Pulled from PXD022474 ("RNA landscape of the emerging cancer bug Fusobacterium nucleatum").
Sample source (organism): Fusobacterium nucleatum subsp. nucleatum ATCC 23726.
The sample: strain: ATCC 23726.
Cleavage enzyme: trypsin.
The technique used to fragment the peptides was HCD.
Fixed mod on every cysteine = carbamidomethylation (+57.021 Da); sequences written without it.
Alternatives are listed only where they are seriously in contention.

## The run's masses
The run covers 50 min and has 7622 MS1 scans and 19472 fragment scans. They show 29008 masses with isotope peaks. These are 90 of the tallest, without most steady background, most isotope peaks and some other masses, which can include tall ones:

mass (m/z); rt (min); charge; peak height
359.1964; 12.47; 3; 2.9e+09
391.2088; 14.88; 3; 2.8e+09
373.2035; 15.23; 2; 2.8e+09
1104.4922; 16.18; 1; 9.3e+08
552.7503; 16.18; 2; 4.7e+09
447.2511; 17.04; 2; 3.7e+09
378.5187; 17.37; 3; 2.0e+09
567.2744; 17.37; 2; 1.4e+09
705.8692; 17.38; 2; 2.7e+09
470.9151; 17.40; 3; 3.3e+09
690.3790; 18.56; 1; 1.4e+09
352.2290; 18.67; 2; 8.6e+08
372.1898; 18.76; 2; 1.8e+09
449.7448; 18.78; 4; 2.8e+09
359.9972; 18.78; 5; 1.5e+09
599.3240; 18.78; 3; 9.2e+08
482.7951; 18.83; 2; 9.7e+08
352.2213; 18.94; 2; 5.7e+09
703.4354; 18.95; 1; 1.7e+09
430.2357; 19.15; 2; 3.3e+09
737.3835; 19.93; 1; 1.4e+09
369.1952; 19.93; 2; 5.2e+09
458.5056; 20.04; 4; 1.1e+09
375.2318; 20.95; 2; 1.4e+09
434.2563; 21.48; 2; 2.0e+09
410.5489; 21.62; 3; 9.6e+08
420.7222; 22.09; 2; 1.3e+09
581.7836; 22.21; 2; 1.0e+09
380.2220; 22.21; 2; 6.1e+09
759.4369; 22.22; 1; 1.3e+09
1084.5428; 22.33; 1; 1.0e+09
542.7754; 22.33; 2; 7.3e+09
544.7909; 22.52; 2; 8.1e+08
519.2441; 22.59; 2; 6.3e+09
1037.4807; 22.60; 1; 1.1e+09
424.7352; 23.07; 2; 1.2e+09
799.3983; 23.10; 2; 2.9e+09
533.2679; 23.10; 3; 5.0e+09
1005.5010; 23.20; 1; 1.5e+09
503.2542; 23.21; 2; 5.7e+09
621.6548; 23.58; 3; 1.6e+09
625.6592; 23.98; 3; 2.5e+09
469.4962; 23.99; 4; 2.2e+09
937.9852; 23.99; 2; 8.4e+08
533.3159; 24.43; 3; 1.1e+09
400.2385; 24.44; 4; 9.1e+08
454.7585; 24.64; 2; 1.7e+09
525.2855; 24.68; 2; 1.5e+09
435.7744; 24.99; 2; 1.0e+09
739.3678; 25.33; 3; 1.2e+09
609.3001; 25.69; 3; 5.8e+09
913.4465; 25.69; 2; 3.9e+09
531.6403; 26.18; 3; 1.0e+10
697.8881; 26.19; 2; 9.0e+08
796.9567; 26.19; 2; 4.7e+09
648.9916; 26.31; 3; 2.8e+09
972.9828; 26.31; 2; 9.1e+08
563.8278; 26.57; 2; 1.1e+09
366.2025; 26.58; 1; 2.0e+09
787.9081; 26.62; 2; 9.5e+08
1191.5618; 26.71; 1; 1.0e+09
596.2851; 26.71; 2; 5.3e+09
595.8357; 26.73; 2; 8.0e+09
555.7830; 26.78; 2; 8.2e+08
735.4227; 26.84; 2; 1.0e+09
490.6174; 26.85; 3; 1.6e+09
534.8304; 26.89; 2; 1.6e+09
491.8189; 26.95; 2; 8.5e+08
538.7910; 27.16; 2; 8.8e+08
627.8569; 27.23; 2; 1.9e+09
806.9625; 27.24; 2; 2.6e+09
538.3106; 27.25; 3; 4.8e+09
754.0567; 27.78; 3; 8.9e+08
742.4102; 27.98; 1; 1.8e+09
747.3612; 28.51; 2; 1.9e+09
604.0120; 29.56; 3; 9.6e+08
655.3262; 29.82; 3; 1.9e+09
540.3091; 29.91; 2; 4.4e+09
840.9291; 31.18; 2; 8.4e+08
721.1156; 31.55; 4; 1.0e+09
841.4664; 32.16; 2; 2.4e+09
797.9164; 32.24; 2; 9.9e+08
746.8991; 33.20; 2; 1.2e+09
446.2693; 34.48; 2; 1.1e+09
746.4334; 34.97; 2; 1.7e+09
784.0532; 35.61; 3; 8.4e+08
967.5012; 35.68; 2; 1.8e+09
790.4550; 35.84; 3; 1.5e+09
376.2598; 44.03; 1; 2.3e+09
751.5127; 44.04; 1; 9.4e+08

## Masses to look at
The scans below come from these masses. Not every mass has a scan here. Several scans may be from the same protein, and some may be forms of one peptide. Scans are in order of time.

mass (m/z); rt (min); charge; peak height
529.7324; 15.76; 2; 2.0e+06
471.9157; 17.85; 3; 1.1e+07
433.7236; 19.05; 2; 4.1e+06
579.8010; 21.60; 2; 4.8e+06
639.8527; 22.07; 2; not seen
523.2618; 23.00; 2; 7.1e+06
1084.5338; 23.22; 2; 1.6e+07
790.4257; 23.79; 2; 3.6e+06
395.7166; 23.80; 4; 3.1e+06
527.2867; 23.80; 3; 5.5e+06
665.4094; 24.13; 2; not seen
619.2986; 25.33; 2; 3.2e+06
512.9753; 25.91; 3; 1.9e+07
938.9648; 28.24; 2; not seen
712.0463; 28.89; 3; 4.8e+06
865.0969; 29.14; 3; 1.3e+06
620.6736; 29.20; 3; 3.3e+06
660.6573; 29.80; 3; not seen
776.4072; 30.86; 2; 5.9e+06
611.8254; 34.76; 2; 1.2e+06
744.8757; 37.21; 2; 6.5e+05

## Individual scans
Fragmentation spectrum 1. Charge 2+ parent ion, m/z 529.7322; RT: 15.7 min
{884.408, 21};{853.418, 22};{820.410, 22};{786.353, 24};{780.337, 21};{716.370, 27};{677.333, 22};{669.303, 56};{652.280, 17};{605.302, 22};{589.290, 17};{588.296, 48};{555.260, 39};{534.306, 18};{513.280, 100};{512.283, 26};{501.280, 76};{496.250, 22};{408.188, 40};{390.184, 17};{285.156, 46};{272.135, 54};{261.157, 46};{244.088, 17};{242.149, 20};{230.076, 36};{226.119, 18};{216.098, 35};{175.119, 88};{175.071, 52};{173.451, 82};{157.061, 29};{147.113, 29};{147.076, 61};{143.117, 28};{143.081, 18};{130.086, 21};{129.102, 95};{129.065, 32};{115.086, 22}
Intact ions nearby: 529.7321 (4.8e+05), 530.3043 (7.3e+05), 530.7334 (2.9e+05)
Hits:
  SSSQNFM(ox)NK 0.99
Source protein: Cytosol non-specific dipeptidase (pepD, D5REV5)
Ion assignments: y1-H2O+ at 129.10 | y1-NH3+ at 130.09 | a2+ at 147.08 | y1+ at 147.11 | b2-H2O+ at 157.06 | b2+ at 175.07 | b3-H2O+ at 244.09 | y2+ at 261.16 | y3+ at 408.19 | y4+ at 555.26 | y5-CH4SO+ at 605.30 | y5-NH3+ at 652.28 | y5+ at 669.30 | y6-NH3+ at 780.34

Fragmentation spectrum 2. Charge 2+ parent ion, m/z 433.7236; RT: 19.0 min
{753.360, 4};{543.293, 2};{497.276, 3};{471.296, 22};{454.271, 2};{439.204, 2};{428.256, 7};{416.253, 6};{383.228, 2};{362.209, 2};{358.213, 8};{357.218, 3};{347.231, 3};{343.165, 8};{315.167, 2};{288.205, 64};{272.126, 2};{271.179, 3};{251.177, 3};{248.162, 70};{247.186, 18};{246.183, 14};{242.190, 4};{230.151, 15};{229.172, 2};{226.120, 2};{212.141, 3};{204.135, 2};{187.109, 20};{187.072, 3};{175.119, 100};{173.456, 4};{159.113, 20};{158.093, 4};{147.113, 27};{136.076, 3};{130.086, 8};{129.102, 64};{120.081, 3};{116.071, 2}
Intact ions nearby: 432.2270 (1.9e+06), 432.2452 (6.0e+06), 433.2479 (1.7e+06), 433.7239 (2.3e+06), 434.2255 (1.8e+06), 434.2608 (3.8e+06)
Hits: unassigned

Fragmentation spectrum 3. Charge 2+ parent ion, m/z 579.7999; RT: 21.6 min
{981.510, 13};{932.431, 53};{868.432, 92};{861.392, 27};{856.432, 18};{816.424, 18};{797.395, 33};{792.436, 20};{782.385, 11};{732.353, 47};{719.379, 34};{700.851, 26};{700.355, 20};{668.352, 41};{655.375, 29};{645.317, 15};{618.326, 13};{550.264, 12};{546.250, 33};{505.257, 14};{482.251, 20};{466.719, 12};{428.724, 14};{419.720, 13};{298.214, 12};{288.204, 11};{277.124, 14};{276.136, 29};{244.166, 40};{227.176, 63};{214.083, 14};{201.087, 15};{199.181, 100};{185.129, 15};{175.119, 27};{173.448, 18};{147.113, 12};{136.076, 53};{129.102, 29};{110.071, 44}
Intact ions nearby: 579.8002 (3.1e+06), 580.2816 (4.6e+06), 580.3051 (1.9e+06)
Hits: none found

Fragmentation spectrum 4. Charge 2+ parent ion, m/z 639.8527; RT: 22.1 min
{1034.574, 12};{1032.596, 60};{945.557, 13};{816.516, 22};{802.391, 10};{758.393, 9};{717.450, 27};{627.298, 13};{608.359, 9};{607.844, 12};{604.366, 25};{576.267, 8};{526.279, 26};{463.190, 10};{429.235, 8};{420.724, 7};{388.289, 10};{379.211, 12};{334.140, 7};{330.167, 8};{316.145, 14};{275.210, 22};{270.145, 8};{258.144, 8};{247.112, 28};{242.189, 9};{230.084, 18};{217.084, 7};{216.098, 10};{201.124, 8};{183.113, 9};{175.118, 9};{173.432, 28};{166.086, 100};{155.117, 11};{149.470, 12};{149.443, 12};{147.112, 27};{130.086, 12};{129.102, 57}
Hits:
  VM(ox)SEVISEIKK 0.99
Source protein: Cytosol non-specific dipeptidase (pepD, D5REV5)
Ion assignments: y1-H2O+ at 129.10 | y1-NH3+ at 130.09 | y1+ at 147.11 | b2-CH4SO+ at 183.11 | b2+ at 247.11 | b3-CH4SO+ at 270.15 | y2+ at 275.21 | internal-ISE at 330.17 | b3+ at 334.14 | y3+ at 388.29 | internal-SEVI at 429.24 | b4+ at 463.19 | y5+ at 604.37 | y6+ at 717.45 | y7+ at 816.52 | y8+ at 945.56 | y9+ at 1032.60

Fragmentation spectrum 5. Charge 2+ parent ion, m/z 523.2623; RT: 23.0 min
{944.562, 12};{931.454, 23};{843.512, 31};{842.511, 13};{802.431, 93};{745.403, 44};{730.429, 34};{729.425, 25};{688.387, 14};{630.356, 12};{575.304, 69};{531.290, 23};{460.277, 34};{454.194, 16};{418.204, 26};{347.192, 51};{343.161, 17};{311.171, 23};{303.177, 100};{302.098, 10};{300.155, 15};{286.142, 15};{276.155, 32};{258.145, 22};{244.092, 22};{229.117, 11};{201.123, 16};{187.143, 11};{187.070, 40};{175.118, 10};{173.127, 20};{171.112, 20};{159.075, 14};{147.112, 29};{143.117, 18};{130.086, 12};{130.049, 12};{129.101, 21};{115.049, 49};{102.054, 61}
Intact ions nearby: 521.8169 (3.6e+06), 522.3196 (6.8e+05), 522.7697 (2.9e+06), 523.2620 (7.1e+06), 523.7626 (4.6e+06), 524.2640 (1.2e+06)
Hits:
  GGEGGIDLAEK 0.99
Source protein: Formate--tetrahydrofolate ligase (fhs, Q8RHF4)
Ion assignments: E immonium at 102.05 | b2+ at 115.05 | y1-H2O+ at 129.10 | y1-NH3+ at 130.09 | internal-GI-CO at 143.12 | y1+ at 147.11 | internal-GE-CO at 159.08 | internal-GI at 171.11 | internal-GE at 187.07 | internal-ID-CO at 201.12 | internal-ID at 229.12 | b3+ at 244.09 | y2-H2O+ at 258.15 | y2+ at 276.16 | internal-GID at 286.14 | internal-DLA at 300.16 | internal-GGID at 343.16 | y3+ at 347.19 | y4+ at 460.28 | y5+ at 575.30 | y6+ at 688.39 | y7+ at 745.40 | y8+ at 802.43

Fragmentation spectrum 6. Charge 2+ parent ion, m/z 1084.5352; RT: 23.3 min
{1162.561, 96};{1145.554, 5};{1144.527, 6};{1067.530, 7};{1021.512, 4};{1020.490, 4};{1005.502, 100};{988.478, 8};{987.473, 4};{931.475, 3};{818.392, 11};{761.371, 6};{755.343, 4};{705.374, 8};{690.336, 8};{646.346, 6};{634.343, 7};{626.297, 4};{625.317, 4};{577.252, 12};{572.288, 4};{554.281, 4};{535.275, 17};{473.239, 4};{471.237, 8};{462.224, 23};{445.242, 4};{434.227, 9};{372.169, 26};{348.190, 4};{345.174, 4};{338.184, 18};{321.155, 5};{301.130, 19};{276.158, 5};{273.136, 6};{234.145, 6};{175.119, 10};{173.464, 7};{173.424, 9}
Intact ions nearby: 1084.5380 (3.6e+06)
Hits: not identified

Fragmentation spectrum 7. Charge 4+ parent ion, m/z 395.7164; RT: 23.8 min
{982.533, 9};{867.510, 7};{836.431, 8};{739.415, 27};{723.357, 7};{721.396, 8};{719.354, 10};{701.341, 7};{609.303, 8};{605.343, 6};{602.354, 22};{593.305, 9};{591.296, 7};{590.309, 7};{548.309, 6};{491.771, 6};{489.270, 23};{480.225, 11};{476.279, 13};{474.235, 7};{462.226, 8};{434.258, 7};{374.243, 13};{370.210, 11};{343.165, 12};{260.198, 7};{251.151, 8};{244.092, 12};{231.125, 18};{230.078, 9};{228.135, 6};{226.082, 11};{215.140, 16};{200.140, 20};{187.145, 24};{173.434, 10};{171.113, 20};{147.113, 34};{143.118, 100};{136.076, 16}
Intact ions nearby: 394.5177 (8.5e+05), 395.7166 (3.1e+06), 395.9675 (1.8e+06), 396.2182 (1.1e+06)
Hits:
  AGLENLDKHIDNIK 0.99
Source protein: Formate--tetrahydrofolate ligase (fhs, Q8RHF4)
Ion assignments: y1+ at 147.11 | y2+ at 260.20 | internal-NLD at 343.17 | y6++ at 370.21 | y3+ at 374.24 | y7++ at 434.26 | internal-HIDN at 480.23 | y4+ at 489.27 | y8++ at 491.77 | y9++ at 548.31 | y5+ at 602.35 | y10++ at 605.34 | y6-H2O+ at 721.40 | y6+ at 739.42 | y7+ at 867.51 | y8+ at 982.53

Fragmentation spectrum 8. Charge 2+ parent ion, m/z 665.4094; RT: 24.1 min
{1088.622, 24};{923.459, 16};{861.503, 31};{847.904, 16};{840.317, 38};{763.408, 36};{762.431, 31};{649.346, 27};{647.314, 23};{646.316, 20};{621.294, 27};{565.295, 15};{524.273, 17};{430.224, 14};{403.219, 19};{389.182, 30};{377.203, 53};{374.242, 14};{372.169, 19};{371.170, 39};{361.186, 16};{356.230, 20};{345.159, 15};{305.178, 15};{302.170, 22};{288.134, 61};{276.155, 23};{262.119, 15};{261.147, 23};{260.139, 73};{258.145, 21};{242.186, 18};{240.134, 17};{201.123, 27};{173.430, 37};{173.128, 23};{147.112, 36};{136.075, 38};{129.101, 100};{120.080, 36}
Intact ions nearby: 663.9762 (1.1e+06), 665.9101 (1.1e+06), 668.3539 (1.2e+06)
Hits:
  IKNIVIGTSVTGK 0.99
Source protein: Formate--tetrahydrofolate ligase (fhs, Q8RHF4)
Ion assignments: y1-H2O+ at 129.10 | y1+ at 147.11 | b2+ at 242.19 | y3+ at 305.18 | b3+ at 356.23 | y7+ at 649.35 | y8+ at 762.43 | y9+ at 861.50 | y11+ at 1088.62

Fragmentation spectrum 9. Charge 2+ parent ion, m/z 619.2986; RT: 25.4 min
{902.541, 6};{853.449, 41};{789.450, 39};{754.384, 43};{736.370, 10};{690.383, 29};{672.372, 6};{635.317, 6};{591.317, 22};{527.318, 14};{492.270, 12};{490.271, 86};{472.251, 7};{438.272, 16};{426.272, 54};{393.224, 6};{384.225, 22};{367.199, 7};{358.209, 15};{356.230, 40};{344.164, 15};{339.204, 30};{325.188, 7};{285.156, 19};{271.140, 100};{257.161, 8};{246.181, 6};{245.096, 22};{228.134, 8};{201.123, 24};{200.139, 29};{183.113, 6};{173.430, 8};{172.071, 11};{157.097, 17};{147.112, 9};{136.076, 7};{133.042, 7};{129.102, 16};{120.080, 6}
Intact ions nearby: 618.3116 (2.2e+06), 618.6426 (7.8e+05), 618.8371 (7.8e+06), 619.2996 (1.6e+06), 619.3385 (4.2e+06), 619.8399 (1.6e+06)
Hits:
  DICTIYNPNK 0.90
Source protein: Alcohol dehydrogenase, iron-dependent (adh, D5REA9)
Ion assignments: y1-H2O+ at 129.10 | C(cam) immonium at 133.04 | Y immonium at 136.08 | y1+ at 147.11 | a2+ at 201.12 | y3+ at 358.21 | y4+ at 472.25 | y5+ at 635.32
Likely interfering peptide: VGNIVYTPM(ox)VK, charge 2, m/z 618.84; its peaks: b2+ at 157.10 | y2+ at 246.18 | b3+ at 271.14 | b4+ at 384.23 | y4+ at 490.27 | y5+ at 591.32 | y6+ at 754.38 | y7+ at 853.45

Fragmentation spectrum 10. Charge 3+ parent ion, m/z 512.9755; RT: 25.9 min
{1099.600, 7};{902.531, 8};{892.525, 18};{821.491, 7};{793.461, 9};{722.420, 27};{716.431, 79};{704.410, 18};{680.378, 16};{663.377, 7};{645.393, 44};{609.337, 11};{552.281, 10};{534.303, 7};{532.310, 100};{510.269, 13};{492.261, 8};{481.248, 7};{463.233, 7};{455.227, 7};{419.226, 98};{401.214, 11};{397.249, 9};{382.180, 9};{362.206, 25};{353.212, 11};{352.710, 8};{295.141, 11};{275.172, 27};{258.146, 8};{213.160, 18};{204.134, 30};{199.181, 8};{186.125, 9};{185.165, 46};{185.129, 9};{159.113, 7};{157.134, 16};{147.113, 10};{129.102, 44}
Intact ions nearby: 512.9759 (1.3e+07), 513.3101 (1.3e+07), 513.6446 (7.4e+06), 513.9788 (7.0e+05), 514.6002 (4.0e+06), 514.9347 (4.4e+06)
Hits:
  (ac)-TKHIIIVTGLSGAGK 0.30
Source protein: Nucleotide-binding protein FN1089 (FN1089, Q8REL1), if the peptide is right
Ion assignments: y1-H2O+ at 129.10 | y1+ at 147.11 | y2-H2O+ at 186.13 | y2+ at 204.13 | y3-NH3+ at 258.15 | y3+ at 275.17 | y5-H2O+ at 401.21 | y5+ at 419.23 | y6+ at 532.31 | y10+ at 902.53

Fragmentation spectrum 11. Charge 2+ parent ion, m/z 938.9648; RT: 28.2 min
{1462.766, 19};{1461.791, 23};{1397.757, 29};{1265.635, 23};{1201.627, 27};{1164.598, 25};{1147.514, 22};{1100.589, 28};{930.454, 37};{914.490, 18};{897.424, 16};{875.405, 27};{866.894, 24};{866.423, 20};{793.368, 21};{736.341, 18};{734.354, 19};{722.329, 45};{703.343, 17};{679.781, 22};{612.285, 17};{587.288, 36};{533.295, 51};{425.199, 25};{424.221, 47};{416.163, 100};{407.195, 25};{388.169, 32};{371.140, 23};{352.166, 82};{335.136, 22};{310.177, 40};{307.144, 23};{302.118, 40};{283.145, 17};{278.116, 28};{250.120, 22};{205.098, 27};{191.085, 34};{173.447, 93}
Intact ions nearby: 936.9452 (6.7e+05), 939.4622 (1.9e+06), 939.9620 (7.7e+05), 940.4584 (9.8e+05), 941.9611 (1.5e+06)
Hits: no peptide assigned

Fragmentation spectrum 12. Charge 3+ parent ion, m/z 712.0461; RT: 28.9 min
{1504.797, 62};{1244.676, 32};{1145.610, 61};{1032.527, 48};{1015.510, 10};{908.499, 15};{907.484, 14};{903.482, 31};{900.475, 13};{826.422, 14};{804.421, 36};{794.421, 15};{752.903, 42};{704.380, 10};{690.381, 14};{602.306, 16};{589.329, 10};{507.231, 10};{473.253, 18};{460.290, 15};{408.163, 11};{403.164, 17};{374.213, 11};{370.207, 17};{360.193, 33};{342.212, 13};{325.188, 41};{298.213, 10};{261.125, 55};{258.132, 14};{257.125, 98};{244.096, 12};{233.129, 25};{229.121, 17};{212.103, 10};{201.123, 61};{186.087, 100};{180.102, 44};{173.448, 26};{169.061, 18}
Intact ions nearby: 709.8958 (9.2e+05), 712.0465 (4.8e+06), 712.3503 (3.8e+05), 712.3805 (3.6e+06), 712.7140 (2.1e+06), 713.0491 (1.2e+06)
Hits:
  ANAIIM(ox)PYVIEVNTEANKK 0.99
Source protein: Alcohol dehydrogenase, iron-dependent (adh, D5REA9)
Ion assignments: b2-NH3+ at 169.06 | b2+ at 186.09 | b3+ at 257.13 | internal-IM(ox) at 261.13 | internal-AII at 298.21 | a4+ at 342.21 | internal-PYV at 360.19 | b4+ at 370.21 | internal-IIM(ox) at 374.21 | y4+ at 460.29 | y5+ at 589.33 | y6+ at 690.38 | y12++ at 704.38 | y13++ at 752.90 | y14-CH4SO++ at 794.42 | y7+ at 804.42 | y14++ at 826.42 | y8+ at 903.48 | y9-NH3+ at 1015.51 | y9+ at 1032.53 | y10+ at 1145.61 | y11+ at 1244.68 | y13+ at 1504.80

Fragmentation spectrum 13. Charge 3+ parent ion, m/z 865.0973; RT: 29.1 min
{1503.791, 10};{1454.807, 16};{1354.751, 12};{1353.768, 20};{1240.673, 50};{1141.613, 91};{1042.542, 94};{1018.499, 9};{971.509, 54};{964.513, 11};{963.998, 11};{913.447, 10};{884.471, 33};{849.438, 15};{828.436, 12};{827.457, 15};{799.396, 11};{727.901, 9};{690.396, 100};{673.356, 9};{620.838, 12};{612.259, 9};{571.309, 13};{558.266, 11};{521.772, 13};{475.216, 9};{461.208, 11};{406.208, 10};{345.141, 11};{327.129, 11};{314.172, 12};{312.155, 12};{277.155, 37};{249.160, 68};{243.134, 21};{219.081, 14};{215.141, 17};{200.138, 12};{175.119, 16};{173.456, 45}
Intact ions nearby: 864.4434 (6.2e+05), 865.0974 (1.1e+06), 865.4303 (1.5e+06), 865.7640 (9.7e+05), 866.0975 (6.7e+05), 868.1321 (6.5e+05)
Hits:
  YLENM(ox)TQDQTLVVASGHPTGLFR 0.99
Source protein: Urocanate hydratase (hutU, D5RDU2)
Ion assignments: y1+ at 175.12 | internal-TL at 215.14 | internal-LE at 243.13 | a2+ at 249.16 | b2+ at 277.16 | internal-TQD-H2O at 327.13 | internal-TQD at 345.14 | y10++ at 521.77 | y11++ at 571.31 | y12++ at 620.84 | y6-NH3+ at 673.36 | y6+ at 690.40 | y14++ at 727.90 | y7+ at 827.46 | y16++ at 849.44 | y8+ at 884.47 | y18++ at 964.00 | y9+ at 971.51 | y10+ at 1042.54 | y11+ at 1141.61 | y12+ at 1240.67 | y13+ at 1353.77 | y14+ at 1454.81

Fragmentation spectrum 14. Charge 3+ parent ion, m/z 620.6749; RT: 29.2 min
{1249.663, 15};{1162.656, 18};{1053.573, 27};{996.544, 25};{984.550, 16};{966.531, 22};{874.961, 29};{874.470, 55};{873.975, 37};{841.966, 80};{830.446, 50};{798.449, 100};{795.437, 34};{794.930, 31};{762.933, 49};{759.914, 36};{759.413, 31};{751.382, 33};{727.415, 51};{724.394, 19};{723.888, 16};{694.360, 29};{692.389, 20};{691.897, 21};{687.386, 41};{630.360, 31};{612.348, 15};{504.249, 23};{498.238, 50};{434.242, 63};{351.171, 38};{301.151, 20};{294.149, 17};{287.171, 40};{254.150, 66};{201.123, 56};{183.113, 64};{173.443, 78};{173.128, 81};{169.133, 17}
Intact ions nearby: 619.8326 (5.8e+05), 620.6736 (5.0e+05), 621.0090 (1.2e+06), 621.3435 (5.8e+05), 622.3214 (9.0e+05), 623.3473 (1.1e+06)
Hits:
  LSAAAIREPSLGPVFGM(ox)K 0.99
Source protein: Formate--tetrahydrofolate ligase (fhs, Q8RHF4)
Ion assignments: a2+ at 173.13 | b2-H2O+ at 183.11 | b2+ at 201.12 | b3-H2O+ at 254.15 | y3-CH4SO+ at 287.17 | y2+ at 294.15 | internal-SAAA at 301.15 | y3+ at 351.17 | y4-CH4SO+ at 434.24 | y4+ at 498.24 | y6-CH4SO+ at 630.36 | y7-CH4SO+ at 687.39 | y13-CH4SO++ at 691.90 | y6+ at 694.36 | y13++ at 723.89 | y13++ isotope at 724.39 | y14-CH4SO++ at 727.42 | y7+ at 751.38 | y14++ at 759.41 | y14++ isotope at 759.91 | y15-CH4SO++ at 762.93 | y15++ at 794.93 | b8-NH3+ at 795.44 | y16-CH4SO++ at 798.45 | y16++ at 830.45 | y10-CH4SO+ at 984.55 | b10+ at 996.54

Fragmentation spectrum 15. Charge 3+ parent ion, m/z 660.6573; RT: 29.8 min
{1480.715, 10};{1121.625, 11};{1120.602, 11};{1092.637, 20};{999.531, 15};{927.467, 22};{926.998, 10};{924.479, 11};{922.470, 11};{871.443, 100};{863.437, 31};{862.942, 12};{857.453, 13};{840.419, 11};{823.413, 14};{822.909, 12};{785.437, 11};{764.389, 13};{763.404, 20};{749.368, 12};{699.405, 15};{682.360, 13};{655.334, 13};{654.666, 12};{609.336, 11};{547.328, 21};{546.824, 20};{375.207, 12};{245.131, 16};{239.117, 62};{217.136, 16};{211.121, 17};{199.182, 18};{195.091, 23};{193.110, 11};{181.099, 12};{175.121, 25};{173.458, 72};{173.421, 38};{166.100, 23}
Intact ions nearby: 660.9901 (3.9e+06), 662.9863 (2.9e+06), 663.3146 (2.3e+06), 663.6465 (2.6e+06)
Hits: unknown

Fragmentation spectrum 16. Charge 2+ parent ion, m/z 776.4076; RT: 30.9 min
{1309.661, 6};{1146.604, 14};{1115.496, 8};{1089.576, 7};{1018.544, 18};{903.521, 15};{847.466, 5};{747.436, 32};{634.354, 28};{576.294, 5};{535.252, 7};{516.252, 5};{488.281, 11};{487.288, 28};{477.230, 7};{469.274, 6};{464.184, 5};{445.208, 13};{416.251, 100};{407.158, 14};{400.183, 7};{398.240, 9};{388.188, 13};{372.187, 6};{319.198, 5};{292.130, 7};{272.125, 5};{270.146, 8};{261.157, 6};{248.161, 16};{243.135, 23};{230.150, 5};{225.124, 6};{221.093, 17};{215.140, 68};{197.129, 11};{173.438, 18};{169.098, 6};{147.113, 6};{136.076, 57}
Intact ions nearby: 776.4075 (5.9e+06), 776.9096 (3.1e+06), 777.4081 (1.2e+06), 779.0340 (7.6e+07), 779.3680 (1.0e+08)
Hits:
  EIYGADGVIFAPATK 0.99
Source protein: Formate--tetrahydrofolate ligase (fhs, Q8RHF4)
Ion assignments: Y immonium at 136.08 | y1+ at 147.11 | internal-AP at 169.10 | a2+ at 215.14 | internal-YG at 221.09 | b2-H2O+ at 225.12 | y2-H2O+ at 230.15 | b2+ at 243.14 | y2+ at 248.16 | internal-IF at 261.16 | internal-PAT at 270.15 | internal-DGV at 272.13 | internal-YGA at 292.13 | y3+ at 319.20 | b3-H2O+ at 388.19 | y4-H2O+ at 398.24 | internal-YGAD at 407.16 | y4+ at 416.25 | b4-H2O+ at 445.21 | y5-H2O+ at 469.27 | y5+ at 487.29 | b5-H2O+ at 516.25 | y6+ at 634.35 | y7+ at 747.44 | y9+ at 903.52 | y10+ at 1018.54 | y11+ at 1089.58 | y12+ at 1146.60 | y13+ at 1309.66

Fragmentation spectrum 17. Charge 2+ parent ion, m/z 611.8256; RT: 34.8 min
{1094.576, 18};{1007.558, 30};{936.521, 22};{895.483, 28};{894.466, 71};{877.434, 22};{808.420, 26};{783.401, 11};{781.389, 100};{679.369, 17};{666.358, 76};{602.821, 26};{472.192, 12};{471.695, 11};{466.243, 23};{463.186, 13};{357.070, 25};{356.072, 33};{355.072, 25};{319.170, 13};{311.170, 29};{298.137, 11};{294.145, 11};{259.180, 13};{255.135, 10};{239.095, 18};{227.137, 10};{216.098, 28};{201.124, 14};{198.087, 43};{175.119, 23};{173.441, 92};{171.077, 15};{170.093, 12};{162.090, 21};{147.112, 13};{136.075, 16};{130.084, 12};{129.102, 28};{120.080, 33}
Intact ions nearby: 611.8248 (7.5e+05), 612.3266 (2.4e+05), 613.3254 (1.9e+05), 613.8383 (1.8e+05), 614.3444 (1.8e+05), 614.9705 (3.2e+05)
Hits:
  QSIIDSIFSGR 0.99
Source protein: ABC transporter, substrate-binding protein, family 5 (HMPREF0397_0075, D5RA40)
Ion assignments: F immonium at 120.08 | y1+ at 175.12 | b2-H2O+ at 198.09 | internal-SI at 201.12 | b2+ at 216.10 | b3-H2O+ at 311.17 | y3+ at 319.17 | y4+ at 466.24 | p-H2O++ at 602.82 | y6+ at 666.36 | y7+ at 781.39 | y8-NH3+ at 877.43 | y8+ at 894.47 | y9+ at 1007.56 | y10+ at 1094.58

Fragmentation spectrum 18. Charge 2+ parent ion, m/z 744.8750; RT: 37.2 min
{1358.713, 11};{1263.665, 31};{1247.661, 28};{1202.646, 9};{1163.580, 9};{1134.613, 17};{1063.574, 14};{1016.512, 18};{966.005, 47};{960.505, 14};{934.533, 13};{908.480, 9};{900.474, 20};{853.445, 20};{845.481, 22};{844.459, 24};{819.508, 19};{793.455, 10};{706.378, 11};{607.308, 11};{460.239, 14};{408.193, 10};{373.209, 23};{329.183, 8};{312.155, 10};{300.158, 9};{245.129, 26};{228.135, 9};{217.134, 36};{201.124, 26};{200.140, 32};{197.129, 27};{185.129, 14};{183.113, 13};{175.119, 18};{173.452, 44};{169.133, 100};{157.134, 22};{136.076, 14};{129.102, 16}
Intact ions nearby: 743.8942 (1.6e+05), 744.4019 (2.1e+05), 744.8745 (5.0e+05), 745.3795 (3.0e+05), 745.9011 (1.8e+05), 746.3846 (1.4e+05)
Hits:
  EVPFYFVFSPEK 0.99
Source protein: AlgX/AlgJ SGNH hydrolase-like domain-containing protein (HMPREF0397_1937, D5RFF2)
Ion assignments: y1-H2O+ at 129.10 | Y immonium at 136.08 | a2+ at 201.12 | y3+ at 373.21 | y4+ at 460.24 | y5+ at 607.31 | y6+ at 706.38 | y7+ at 853.45 | y8+ at 1016.51 | y9+ at 1163.58

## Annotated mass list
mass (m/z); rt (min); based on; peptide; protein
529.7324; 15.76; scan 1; SSSQNFM(ox)NK; pepD
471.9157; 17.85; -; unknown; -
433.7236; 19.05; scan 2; unknown; -
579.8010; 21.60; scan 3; unknown; -
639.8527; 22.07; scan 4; VM(ox)SEVISEIKK; pepD
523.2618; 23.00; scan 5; GGEGGIDLAEK; fhs
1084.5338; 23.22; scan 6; unknown; -
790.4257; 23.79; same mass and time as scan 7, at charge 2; AGLENLDKHIDNIK; fhs
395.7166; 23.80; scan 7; AGLENLDKHIDNIK; fhs
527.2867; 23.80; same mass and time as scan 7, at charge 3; AGLENLDKHIDNIK; fhs
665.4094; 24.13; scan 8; IKNIVIGTSVTGK; fhs
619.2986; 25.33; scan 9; DICTIYNPNK; adh
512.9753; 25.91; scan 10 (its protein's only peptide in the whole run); (ac)-TKHIIIVTGLSGAGK (only a guess); FN1089, if the peptide is right (rests on one peptide)
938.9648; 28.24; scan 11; unknown; -
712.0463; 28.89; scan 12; ANAIIM(ox)PYVIEVNTEANKK; adh
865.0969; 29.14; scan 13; YLENM(ox)TQDQTLVVASGHPTGLFR; hutU
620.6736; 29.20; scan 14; LSAAAIREPSLGPVFGM(ox)K; fhs
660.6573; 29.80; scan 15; unknown; -
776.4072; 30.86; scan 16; EIYGADGVIFAPATK; fhs
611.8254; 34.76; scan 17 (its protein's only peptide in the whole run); QSIIDSIFSGR; ABC transporter, substrate-binding protein, family 5 (D5RA40) (rests on one peptide)
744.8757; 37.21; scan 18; EVPFYFVFSPEK; AlgX/AlgJ SGNH hydrolase-like domain-containing protein (D5RFF2)

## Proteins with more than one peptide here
- Scans 1 and 4: 2 peptides of Cytosol non-specific dipeptidase (pepD, D5REV5). These scans cover residues 232-242 and 273-281 of its 486 residues.
- Scans 5, 7, 8, 14 and 16: 5 peptides of Formate--tetrahydrofolate ligase (fhs, Q8RHF4). These scans cover residues 86-103, 217-229, 342-355, 400-410 and 442-456 of its 544 residues.
- Scans 9 and 12: 2 peptides of Alcohol dehydrogenase, iron-dependent (adh, D5REA9). These scans cover residues 265-283 and 346-355 of its 372 residues.